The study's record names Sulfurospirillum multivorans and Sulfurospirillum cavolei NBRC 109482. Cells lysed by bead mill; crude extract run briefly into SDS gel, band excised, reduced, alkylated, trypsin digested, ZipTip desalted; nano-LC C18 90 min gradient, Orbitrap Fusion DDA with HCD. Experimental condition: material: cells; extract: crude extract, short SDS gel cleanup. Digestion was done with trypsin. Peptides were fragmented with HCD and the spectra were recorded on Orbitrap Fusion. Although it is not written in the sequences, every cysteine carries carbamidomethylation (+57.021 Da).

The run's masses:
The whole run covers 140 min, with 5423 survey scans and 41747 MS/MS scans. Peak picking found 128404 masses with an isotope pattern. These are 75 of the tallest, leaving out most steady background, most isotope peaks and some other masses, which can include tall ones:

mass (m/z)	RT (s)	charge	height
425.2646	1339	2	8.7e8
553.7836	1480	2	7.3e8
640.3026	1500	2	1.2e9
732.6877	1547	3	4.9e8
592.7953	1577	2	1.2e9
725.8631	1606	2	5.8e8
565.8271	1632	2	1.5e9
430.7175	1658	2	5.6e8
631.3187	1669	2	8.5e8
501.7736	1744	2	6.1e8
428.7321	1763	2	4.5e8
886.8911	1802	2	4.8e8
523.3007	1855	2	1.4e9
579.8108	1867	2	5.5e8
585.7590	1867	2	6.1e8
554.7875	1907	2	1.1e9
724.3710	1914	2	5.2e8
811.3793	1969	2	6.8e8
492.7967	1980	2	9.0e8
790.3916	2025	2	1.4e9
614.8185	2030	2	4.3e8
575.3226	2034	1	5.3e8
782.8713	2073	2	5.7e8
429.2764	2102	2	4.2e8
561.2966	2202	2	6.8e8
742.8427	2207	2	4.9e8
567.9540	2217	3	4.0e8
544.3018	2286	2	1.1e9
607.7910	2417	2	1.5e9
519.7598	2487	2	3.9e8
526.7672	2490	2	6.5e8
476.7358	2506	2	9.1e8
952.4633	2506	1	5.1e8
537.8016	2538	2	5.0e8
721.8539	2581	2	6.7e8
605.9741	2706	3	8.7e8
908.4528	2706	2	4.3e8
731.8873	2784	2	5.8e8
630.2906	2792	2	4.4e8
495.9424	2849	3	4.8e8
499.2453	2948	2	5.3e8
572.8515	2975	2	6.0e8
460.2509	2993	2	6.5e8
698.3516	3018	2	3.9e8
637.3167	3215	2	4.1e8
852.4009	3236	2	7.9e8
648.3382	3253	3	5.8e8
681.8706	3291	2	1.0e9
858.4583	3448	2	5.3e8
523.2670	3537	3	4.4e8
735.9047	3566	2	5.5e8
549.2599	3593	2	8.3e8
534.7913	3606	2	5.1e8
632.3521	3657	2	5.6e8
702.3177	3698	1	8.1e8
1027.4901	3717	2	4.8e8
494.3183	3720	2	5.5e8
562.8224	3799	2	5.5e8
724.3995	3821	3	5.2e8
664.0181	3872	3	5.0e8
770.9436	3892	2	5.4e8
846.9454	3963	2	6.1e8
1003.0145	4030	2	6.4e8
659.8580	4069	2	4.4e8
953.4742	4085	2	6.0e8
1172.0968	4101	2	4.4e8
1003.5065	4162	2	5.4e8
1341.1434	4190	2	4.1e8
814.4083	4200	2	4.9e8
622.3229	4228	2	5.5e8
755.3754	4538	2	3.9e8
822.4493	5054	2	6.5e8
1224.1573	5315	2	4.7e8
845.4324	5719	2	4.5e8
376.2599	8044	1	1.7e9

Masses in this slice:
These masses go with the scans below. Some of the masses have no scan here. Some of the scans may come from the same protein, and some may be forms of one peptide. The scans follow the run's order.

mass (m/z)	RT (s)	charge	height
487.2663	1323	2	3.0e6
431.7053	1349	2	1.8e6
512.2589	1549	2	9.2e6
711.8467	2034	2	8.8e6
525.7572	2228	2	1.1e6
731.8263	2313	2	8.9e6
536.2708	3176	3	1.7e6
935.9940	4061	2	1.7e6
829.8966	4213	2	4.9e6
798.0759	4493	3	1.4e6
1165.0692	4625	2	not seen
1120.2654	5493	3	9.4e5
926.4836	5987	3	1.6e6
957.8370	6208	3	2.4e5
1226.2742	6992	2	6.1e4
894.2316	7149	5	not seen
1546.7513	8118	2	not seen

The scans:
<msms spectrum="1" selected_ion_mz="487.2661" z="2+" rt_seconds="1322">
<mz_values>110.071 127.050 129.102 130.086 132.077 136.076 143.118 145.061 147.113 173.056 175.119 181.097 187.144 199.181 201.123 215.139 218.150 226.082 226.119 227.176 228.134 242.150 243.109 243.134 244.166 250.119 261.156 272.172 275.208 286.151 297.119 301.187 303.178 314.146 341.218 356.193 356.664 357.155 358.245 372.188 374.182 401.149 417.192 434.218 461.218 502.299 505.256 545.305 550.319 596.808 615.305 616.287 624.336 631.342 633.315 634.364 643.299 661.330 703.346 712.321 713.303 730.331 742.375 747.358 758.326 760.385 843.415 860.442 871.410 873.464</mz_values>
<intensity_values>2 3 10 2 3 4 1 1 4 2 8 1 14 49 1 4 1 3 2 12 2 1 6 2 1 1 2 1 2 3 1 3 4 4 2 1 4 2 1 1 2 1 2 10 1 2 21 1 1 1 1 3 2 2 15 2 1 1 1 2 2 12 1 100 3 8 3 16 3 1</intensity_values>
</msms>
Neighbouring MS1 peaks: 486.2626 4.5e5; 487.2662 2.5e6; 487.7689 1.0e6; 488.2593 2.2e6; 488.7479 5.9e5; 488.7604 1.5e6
Proposed sequence: IINQAMQR, 0.99
Interpreted peaks: y6 747.358, a2 199.181, y4 505.256, y7 860.442, y5 633.315, b2 227.176, y6-NH3 730.331, y3 434.218, y1 175.119, NQ internal 243.109, y2 303.178, NQA internal 314.146, y7-NH3 843.415, y2-NH3 286.151, y5-NH3 616.287, b3 341.218, IN internal 228.134, y3-NH3 417.192, y6++ 374.182, INQ internal 356.193

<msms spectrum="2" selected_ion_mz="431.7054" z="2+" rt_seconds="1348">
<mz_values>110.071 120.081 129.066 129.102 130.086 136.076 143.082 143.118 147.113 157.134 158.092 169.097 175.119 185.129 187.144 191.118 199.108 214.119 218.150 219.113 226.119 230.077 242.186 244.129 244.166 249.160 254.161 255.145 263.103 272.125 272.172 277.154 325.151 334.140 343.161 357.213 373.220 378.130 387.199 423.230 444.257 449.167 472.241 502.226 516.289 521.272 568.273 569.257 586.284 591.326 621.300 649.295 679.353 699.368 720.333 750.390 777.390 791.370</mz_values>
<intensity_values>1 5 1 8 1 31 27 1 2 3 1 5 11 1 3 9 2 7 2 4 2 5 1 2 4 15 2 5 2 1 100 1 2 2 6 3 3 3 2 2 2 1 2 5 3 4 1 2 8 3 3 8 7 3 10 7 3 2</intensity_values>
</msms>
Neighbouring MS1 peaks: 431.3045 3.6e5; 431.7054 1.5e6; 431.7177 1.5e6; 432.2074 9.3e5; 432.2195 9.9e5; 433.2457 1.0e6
Proposed sequence: AAAFDDPR, 0.99
Interpreted peaks: y2 272.172, b2 143.082, y1 175.119, y6 720.333, AF-CO internal 191.118, y5 649.295, b3 214.119, imm. F 120.081, y4 502.226, y2-NH3 255.145, AF internal 219.113, FDD internal 378.130, y3 387.199, y2-H2O 254.161, y5++ 325.151, AFD internal 334.140, y7 791.370, FD internal 263.103, y1-NH3 158.092, AFDD internal 449.167

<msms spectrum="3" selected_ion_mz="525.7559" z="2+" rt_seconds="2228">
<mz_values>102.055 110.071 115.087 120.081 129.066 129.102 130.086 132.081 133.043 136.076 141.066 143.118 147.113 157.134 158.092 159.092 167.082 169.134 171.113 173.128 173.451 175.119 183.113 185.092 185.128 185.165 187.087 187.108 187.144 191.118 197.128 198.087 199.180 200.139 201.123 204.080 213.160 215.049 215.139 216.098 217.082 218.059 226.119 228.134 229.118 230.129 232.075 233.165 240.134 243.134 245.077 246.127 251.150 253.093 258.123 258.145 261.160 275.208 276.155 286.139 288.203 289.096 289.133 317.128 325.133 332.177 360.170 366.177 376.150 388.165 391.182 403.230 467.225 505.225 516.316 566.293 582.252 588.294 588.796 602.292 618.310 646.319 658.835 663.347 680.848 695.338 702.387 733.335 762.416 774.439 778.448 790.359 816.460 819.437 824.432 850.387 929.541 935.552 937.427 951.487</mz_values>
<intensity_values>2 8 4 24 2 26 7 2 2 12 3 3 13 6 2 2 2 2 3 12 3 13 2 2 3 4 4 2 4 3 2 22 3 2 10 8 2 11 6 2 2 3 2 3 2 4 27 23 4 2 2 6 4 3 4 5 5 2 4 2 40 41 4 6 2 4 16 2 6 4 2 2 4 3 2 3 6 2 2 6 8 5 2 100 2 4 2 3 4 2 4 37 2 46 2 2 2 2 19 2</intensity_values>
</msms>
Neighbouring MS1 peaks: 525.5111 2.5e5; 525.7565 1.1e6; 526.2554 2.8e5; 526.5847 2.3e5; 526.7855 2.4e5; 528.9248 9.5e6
Proposed sequence: ACGVPYDLR, 0.99
Interpreted peaks: y5 663.347, y7 819.437, b3 289.096, y2 288.203, b2 232.075, a4 360.170, y1 175.119, imm. Y 136.076, DL-CO internal 201.123, a2 204.080, CGV internal 317.128, PYD internal 376.150, y5-NH3 646.319, y6 762.416, y5++ 332.177, b4 388.165, y4 566.293, CG internal 218.059, VP internal 197.128, y1-NH3 158.092, VP-CO internal 169.134, imm. C(cam) 133.043, DL internal 229.118, y3 403.230
Probable second peptide in the scan: AWLHDQKIDYER, 3+, precursor 525.26. Ions: b2 258.123, y3 467.225, y4 582.252, y5 695.338, y7 951.487

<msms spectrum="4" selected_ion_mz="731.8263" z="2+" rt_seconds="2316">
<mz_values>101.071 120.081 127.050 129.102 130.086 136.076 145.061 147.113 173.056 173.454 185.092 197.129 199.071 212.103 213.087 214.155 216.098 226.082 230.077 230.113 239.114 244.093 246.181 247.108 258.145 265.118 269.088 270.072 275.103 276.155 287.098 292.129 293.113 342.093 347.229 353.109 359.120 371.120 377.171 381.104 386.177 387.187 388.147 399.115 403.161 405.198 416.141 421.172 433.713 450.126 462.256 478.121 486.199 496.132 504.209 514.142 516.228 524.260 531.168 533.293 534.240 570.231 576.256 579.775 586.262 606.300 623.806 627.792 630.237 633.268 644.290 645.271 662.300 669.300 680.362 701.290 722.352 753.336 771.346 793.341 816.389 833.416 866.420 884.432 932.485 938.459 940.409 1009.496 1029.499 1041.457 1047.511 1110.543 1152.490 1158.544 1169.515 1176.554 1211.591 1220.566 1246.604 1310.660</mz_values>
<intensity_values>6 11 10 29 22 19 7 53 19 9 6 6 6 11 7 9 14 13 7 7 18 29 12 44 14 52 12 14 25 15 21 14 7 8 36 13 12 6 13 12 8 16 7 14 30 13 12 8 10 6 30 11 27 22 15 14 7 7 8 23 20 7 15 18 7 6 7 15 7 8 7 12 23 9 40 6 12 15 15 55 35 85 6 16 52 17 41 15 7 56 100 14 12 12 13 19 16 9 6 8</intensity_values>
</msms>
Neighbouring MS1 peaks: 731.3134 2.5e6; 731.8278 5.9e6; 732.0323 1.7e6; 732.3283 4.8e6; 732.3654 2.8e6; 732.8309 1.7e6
Proposed sequence: no reliable match
Several fragments fit a peptide of similar m/z: EYQTFMQEEEK, 2+, precursor 731.31. Ions: y1 147.113, y2 276.155, b2 293.113, y3 405.198, b3 421.172, y4 534.240, y5 662.300, y6 793.341, y7 940.409, y8 1041.457, y9 1169.515

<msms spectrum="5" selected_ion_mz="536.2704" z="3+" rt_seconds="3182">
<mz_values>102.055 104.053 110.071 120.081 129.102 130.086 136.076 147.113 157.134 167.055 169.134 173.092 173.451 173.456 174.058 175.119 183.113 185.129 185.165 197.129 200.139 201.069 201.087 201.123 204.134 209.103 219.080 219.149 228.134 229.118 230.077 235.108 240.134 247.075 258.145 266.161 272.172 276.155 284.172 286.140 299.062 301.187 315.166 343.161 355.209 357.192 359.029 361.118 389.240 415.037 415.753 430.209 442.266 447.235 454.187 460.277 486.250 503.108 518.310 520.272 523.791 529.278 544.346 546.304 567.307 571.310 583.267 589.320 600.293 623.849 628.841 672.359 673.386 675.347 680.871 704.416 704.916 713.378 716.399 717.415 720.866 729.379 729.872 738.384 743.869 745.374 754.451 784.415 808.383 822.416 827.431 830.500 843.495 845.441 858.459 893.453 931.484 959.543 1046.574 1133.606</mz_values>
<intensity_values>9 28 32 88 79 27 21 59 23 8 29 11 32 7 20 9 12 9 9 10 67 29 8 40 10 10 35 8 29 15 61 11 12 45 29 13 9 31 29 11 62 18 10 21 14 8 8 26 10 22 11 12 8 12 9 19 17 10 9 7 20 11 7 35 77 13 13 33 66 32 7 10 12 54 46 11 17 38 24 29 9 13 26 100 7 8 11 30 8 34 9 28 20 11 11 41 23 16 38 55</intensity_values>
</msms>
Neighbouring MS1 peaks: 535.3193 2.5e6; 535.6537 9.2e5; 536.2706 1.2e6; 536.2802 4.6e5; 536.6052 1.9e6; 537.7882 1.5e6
Proposed sequence: MDNLSSELKEAIEK, 0.99
Interpreted peaks: y13++ 738.384, y1-H2O 129.102, y10++ 567.307, y1 147.113, y10 1133.606, y12++ 680.871, b2 247.075, y9 1046.574, a2 219.080, y5 589.320, y11++ 623.849, y2 276.155, y6 717.415, y2-H2O 258.145, y7 830.500, imm. M 104.053, y1-NH3 130.086, b3 361.118, y13-NH3++ 729.872, DNL internal 343.161, y9++ 523.791, y4 460.277, y8 959.543, y5-H2O 571.310, y13-H2O++ 729.379, y7++ 415.753, y12-NH3++ 672.359, NLS internal 315.166, y3 389.240, imm. E 102.055, y4-H2O 442.266

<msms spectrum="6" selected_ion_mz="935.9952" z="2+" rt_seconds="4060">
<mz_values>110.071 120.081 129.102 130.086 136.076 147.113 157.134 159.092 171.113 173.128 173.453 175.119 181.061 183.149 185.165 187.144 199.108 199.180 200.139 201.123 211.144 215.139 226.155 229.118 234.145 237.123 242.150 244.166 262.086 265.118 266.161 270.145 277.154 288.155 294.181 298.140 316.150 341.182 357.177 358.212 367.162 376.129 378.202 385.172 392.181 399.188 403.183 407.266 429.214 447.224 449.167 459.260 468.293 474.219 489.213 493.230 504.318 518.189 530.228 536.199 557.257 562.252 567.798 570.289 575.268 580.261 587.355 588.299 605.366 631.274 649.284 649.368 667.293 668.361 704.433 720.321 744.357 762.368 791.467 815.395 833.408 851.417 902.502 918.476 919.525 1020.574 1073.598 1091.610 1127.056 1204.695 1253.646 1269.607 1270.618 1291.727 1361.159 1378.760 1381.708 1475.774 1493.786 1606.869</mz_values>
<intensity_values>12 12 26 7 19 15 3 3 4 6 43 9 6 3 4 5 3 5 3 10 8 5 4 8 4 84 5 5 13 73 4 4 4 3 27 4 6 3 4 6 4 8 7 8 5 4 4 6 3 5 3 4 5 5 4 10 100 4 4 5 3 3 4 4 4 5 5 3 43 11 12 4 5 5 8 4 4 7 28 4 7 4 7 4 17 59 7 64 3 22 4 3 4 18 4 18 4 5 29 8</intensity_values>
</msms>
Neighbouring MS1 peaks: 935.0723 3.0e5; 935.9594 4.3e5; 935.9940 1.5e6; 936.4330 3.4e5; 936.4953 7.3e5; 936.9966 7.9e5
Proposed sequence: TYIDSSLATQSVTPLFK, 0.99
Interpreted peaks: y4 504.318, a2 237.123, b2 265.118, y10 1091.610, y9 1020.574, y5 605.366, y14 1493.786, y7 791.467, y2 294.181, y1-H2O 129.102, y11 1204.695, imm. Y 136.076, y12 1291.727, y13 1378.760, y8 919.525, y1 147.113, imm. F 120.081, b6-H2O 649.284, SL internal 201.123, b4 493.230, PL internal 211.144, ID internal 229.118, y6 704.433, y15 1606.869, b3 378.202, y1-NH3 130.086, b8-H2O 833.408, b7-H2O 762.368, y8-NH3 902.502, y10-H2O 1073.598, PLF internal 358.212, IDS internal 316.150, SL-CO internal 173.128, y3 407.266, YID internal 392.181, y5-H2O 587.355, b5 580.261, b6 667.293, y14-H2O 1475.774, IDS-H2O internal 298.140, IDSS internal 403.183, TP-CO internal 171.113, TPLF internal 459.260, y2-NH3 277.154, b8 851.417, SSL-H2O internal 270.145, TP internal 199.108, PL-CO internal 183.149, SSL internal 288.155, b5-H2O 562.252

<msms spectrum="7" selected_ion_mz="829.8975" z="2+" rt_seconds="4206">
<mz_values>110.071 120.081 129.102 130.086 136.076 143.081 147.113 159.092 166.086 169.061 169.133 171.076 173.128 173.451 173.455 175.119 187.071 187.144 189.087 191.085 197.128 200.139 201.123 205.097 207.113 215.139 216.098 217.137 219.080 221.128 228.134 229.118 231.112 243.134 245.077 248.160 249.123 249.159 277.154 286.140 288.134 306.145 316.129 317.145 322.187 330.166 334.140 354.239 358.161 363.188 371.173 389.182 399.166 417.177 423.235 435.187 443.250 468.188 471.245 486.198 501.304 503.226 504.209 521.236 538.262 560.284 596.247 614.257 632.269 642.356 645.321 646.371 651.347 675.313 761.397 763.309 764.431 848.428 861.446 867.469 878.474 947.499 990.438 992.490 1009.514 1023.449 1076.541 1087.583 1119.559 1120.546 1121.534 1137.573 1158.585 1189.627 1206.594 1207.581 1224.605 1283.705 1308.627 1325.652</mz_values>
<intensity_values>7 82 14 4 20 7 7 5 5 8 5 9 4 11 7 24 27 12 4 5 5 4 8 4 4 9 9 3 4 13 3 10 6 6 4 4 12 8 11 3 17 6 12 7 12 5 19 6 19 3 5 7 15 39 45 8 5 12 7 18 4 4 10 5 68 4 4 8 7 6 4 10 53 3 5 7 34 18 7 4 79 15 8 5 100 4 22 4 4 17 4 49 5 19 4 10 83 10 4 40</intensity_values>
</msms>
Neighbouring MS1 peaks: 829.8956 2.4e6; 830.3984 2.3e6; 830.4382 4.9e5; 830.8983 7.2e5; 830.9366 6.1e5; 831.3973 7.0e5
Proposed sequence: EGFTSQMNLIDTFR, 0.99
Interpreted peaks: y8 1009.514, y10 1224.605, imm. F 120.081, y7 878.474, y4 538.262, y5 651.347, y9 1137.573, y3 423.235, y11 1325.652, b4-H2O 417.177, y6 764.431, b2 187.071, y1 175.119, b3 334.140, y9-NH3 1120.546, FT-CO internal 221.128, y2 322.187, FT internal 249.123, b3-H2O 316.129, b5-H2O 504.209, ID internal 229.118, y10-NH3 1207.581, TS-H2O internal 171.076, SQ internal 216.098, b4 435.187, b9-H2O 990.438, b2-H2O 169.061, ID-CO internal 201.123, b6-H2O 632.269, y7-NH3 861.446, b7-H2O 763.309, TSQ internal 317.145, a3 306.145, FT-H2O internal 231.112, y4-NH3 521.236, IDT internal 330.166, LIDT internal 443.250, y8-NH3 992.490, y9-H2O++ 560.284, y10-H2O 1206.594, y9-H2O 1119.559, GF internal 205.097, TS internal 189.087, b10 1121.534, y11-NH3 1308.627, NL-CO internal 200.139, NL internal 228.134

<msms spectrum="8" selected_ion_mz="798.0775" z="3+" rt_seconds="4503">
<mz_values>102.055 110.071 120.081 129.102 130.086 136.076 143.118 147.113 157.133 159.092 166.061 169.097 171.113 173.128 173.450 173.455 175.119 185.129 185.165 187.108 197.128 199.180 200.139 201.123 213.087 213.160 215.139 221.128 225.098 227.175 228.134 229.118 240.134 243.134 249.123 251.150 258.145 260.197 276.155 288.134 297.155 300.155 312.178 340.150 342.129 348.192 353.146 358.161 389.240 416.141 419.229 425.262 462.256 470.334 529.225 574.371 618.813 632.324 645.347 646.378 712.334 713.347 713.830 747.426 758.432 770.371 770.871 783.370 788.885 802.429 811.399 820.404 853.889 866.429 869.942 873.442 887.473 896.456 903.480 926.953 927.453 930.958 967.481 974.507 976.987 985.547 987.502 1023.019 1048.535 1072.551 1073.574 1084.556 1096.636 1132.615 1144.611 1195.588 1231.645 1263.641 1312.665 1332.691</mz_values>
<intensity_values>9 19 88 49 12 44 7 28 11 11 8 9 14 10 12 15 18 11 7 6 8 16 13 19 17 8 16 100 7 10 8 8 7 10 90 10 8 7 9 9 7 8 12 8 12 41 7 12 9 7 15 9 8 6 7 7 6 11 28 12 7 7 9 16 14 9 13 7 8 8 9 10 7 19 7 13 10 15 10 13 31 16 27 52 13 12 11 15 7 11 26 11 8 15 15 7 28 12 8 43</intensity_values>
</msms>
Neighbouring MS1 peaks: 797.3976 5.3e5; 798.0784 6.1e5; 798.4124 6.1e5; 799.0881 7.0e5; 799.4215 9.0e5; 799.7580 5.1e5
Proposed sequence: TFVALDGENITSAVSEIGYLHR, 0.99
Interpreted peaks: a2 221.128, b2 249.123, imm. F 120.081, y8 974.507, imm. Y 136.076, y12 1332.691, b3 348.192, y5 645.347, y11 1231.645, y9 1073.574, LD-CO internal 201.123, imm. H 110.071, y1 175.119, y17++ 930.958, IT internal 215.139, y10 1144.611, b4 419.229, y19++ 1023.019, VA internal 171.113, y6 758.432, y16++ 873.442, NI-CO internal 200.139, y2 312.178, AL-CO internal 157.133, y18++ 987.502, y20++ 1072.551, AL internal 185.129, LH internal 251.150, EI internal 243.134, y7 887.473, y3 425.262, VS-H2O internal 169.097, imm. E 102.055, IT-H2O internal 197.128, LD internal 229.118, NI internal 228.134, SAV internal 258.145, ALD internal 300.155, DGEN internal 416.141, VA-CO internal 143.118, SAV-H2O internal 240.134, VS internal 187.108

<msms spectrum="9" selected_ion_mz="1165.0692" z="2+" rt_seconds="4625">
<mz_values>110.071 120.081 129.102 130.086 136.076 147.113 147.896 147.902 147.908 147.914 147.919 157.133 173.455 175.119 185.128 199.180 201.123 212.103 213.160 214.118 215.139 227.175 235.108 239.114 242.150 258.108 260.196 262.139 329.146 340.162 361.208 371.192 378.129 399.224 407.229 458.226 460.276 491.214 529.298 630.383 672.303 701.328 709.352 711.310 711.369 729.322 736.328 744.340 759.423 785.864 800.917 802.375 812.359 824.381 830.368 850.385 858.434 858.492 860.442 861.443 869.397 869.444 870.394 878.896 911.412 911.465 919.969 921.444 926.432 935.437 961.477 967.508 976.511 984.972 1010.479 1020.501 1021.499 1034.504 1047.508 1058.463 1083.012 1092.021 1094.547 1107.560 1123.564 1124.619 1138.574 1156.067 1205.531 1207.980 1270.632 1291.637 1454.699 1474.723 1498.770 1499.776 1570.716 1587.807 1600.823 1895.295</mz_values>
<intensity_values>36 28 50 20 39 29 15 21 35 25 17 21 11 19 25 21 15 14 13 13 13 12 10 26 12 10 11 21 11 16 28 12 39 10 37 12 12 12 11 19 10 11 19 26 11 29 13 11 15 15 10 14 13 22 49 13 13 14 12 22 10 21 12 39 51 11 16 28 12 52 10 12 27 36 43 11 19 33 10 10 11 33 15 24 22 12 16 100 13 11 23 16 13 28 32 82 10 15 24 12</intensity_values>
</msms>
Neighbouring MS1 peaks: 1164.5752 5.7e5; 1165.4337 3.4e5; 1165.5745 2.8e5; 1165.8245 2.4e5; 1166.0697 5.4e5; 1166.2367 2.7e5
Proposed sequence: AIEGANGELGFFIVSDGSGTPYK, 0.98
Interpreted peaks: precursor-H2O++ 1156.067, y9 911.412, y1-H2O 129.102, y10 1010.479, imm. Y 136.076, y3 407.229, y1 147.113, imm. F 120.081, y14 1474.723, b2 185.128, y12 1270.632, y11 1123.564, y8 824.381, a2 157.133, y1-NH3 130.086, y7 709.352, y15 1587.807, b4 371.192, EGA internal 258.108
Probable second peptide in the scan: DFDITHTPMFHQVEGLVVDK, 2+, precursor 1164.57. Ions: y2 262.139, y3 361.208, b3 378.129, y4 460.276, b4 491.214, y6 630.383, b6 729.322, y7 759.423, b7 830.368, y8 858.492, b9 1058.463, b10 1205.531, y13 1498.770

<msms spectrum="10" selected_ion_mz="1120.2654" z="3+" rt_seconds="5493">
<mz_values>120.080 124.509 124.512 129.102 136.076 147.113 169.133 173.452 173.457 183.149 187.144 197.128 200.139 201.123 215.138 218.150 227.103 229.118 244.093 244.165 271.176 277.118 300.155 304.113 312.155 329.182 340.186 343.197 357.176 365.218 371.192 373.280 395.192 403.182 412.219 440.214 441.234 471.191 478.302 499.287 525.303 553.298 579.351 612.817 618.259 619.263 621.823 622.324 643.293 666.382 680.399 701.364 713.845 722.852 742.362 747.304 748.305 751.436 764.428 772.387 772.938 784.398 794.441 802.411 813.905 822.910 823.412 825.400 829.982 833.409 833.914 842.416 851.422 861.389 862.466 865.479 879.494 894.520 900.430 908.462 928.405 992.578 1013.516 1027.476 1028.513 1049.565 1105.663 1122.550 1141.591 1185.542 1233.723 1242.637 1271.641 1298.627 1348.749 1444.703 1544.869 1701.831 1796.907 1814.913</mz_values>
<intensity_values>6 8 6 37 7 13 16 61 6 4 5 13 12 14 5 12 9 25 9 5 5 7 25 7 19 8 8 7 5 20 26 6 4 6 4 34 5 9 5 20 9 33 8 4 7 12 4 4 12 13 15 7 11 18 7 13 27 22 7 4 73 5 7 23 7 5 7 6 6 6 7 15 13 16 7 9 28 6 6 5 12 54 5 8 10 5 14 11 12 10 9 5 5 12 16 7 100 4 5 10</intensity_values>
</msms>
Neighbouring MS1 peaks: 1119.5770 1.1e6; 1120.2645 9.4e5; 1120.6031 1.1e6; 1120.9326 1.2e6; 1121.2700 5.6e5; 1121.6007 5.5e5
Proposed sequence: unidentified

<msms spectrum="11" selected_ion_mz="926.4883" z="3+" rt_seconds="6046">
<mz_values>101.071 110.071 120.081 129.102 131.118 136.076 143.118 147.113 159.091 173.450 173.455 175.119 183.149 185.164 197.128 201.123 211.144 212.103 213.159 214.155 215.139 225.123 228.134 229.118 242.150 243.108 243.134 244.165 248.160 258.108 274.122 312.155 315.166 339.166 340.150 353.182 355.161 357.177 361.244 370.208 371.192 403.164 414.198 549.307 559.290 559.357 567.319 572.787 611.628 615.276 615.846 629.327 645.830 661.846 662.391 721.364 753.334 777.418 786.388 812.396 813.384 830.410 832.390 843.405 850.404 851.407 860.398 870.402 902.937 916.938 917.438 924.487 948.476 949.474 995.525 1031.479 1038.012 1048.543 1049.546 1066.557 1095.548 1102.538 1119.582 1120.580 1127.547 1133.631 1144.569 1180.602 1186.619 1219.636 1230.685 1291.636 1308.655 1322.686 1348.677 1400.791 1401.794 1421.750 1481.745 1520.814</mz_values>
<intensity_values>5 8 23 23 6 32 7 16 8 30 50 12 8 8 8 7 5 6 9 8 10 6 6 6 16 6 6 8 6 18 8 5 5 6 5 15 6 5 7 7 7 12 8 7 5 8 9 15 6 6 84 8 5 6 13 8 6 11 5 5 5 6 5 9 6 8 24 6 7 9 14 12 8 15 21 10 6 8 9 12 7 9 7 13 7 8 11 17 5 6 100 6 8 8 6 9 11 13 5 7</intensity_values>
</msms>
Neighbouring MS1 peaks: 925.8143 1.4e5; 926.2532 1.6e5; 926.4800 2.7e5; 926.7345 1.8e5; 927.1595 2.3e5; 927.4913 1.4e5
Proposed sequence: LCELNTVSNILVIQNAAFDLGMLTK, 0.99
Interpreted peaks: y1-H2O 129.102, imm. F 120.081, y9 995.525, y11 1180.602, y1 147.113, b8 917.438, y6 662.391, y13 1421.750, y8 924.487, b3 403.164, y10 1066.557, b10 1144.569, y7 777.418, b9 1031.479, y10-H2O iso1 1049.546, b2 274.122, y10-H2O 1048.543, y12 1308.655, y14 1520.814, b10-NH3 1127.547, y3 361.244, y5 549.307, b7 830.410, y2 248.160, ELN-H2O internal 339.166, y12-NH3 1291.636, imm. Q 101.071, y12-H2O++ 645.830, NTV internal 315.166, b7-NH3 813.384, ELN internal 357.177, b7-H2O 812.396
Probable second peptide in the scan: FPSADEIHVVSSTYEGLLQEVGIPPNSYIAIVTR, 4+, precursor 926.23. Ions: y1 175.119, y5 559.357, b10 1095.548, y10 1133.631, y11 1230.685, y13 1400.791

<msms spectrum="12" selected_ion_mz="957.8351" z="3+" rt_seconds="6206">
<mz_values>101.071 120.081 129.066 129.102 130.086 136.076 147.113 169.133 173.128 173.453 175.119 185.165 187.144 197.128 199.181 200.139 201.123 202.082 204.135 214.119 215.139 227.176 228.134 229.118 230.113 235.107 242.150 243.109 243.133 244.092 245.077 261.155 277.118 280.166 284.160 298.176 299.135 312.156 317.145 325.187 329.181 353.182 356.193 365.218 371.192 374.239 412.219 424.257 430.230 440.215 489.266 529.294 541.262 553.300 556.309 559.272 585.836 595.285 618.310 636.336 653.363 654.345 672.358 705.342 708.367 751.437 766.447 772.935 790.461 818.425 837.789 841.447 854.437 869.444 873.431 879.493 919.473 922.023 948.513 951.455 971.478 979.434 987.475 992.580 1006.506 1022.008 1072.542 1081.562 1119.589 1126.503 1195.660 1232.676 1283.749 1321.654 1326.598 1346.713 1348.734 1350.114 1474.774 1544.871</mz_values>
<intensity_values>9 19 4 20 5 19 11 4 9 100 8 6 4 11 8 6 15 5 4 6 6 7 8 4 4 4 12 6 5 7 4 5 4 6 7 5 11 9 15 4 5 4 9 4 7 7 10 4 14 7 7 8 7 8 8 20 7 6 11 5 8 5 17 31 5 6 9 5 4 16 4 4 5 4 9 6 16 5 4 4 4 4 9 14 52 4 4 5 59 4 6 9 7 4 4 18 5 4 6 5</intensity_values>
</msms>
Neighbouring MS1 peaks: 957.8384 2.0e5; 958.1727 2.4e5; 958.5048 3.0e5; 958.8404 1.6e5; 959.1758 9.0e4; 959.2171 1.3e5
Proposed sequence: STQLEINSNPLSIQNIISTLSEDLNK, 0.99
Interpreted peaks: y10 1119.589, y9 1006.506, y6 705.342, y1-H2O 129.102, b5 559.272, y12 1346.713, b6 672.358, y7 818.425, y8 919.473, b3 317.145, b4 430.230, b3-H2O 299.135, y1 147.113, y5 618.310, b4-H2O 412.219, b9 987.475, IQN internal 356.193, y11 1232.676, imm. Q 101.071, b8 873.431, PLSIQN internal 653.363, QLE internal 371.192, b5-H2O 541.262, y3 374.239, y4 489.266, y13 1474.774, PLS-H2O internal 280.166, SIQ internal 329.181, y1-NH3 130.086, PLS internal 298.176, b6-H2O 654.345, y2 261.155, NPL internal 325.187, QLE-H2O internal 353.182

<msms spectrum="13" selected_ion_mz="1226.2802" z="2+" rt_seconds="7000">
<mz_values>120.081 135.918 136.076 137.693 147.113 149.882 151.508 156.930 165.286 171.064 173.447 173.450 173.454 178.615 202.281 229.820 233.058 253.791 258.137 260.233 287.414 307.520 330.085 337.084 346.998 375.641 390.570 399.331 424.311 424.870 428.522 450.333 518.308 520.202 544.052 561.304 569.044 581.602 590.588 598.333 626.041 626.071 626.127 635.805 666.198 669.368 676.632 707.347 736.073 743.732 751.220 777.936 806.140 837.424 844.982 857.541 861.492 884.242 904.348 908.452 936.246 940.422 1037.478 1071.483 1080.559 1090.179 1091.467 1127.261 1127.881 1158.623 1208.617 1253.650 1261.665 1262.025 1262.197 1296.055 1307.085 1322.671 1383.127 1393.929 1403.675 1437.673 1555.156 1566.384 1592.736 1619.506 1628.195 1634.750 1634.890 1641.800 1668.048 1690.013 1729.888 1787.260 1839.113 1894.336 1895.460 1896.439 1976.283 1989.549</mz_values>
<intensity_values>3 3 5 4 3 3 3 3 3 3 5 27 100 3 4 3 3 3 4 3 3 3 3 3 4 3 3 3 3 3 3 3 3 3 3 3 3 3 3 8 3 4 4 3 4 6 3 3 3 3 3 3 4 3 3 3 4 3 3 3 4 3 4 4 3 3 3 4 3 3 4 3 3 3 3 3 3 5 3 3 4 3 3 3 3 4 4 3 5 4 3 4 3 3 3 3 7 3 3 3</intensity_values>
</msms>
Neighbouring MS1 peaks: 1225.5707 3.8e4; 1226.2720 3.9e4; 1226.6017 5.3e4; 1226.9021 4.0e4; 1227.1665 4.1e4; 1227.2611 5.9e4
Proposed sequence: no confident match

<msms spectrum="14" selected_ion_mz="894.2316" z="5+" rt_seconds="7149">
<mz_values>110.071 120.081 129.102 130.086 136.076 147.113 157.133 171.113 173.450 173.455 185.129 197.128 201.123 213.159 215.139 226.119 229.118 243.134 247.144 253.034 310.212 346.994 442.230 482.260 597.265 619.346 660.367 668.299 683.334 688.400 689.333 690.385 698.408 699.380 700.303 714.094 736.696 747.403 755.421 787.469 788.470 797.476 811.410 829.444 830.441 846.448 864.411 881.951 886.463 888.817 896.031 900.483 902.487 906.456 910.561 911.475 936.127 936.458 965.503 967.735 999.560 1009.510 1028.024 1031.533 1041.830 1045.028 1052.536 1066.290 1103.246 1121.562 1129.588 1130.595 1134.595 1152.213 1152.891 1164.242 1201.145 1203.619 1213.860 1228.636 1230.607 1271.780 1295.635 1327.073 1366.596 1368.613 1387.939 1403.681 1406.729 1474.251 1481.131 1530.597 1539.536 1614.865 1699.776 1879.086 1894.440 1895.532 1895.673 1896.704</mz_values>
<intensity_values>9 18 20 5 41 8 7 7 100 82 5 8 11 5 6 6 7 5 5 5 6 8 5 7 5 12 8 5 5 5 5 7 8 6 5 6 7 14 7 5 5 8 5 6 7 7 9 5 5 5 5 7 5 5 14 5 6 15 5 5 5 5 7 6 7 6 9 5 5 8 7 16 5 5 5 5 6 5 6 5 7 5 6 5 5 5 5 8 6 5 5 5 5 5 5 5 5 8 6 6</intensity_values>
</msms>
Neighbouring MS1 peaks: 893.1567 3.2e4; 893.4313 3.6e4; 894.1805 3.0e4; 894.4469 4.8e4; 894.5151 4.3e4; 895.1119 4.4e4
Proposed sequence: none found

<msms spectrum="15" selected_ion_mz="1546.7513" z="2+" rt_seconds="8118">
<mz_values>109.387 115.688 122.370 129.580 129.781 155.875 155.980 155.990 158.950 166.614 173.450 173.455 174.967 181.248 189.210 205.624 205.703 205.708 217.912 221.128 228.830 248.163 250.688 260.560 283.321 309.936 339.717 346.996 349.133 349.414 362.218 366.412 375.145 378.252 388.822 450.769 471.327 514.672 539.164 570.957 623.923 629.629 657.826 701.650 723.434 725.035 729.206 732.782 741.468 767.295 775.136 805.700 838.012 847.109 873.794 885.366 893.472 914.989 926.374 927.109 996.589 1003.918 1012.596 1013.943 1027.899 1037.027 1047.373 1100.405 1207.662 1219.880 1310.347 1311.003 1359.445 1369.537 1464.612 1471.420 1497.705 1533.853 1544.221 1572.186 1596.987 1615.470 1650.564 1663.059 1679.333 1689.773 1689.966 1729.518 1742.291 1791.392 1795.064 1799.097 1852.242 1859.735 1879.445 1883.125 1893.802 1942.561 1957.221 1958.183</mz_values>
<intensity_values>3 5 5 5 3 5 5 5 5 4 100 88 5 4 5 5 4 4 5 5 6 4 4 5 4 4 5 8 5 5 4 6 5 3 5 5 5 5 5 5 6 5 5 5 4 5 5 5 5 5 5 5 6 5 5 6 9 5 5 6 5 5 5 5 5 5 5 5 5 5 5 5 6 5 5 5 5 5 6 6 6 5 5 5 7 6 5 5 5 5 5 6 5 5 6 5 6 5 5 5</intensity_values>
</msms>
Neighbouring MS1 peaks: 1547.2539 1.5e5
Proposed sequence: no peptide assigned

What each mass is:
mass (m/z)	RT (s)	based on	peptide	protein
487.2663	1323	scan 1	IINQAMQR	nuoCD
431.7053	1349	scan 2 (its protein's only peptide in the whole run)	AAAFDDPR	AmmeMemoRadiSam system protein A, AMMECR1 (A0AA86DWY0) (rests on one peptide)
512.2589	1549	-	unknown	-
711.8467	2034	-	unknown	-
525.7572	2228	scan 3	ACGVPYDLR	nuoCD
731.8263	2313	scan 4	unknown	-
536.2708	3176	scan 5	MDNLSSELKEAIEK	Exonuclease (A0AA86DXV8)
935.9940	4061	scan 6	TYIDSSLATQSVTPLFK	nuoCD
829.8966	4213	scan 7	EGFTSQMNLIDTFR	Exonuclease (A0AA86DXV8)
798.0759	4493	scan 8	TFVALDGENITSAVSEIGYLHR	nuoCD
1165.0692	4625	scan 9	AIEGANGELGFFIVSDGSGTPYK	nuoCD
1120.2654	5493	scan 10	unknown	-
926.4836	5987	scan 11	LCELNTVSNILVIQNAAFDLGMLTK	Exonuclease (A0AA86DXV8)
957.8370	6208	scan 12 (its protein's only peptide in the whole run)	STQLEINSNPLSIQNIISTLSEDLNK	Diguanylate cyclase (A0AA86ANY3) (rests on one peptide)
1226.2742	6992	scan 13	unknown	-
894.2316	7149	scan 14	unknown	-
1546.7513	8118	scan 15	unknown	-

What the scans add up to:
- Scans 1, 3, 6, 8 and 9: 5 peptides of NADH-ubiquinone oxidoreductase chain C / NADH-ubiquinone oxidoreductase chain D (nuoCD, A0AA86AK83). These scans cover residues 81-97, 189-210, 387-395, 435-442 and 491-513 of its 555 residues.
- Scans 5, 7 and 11: 3 peptides of Exonuclease (SMUL_1190, A0AA86DXV8). These scans cover residues 77-115 and 275-288 of its 294 residues.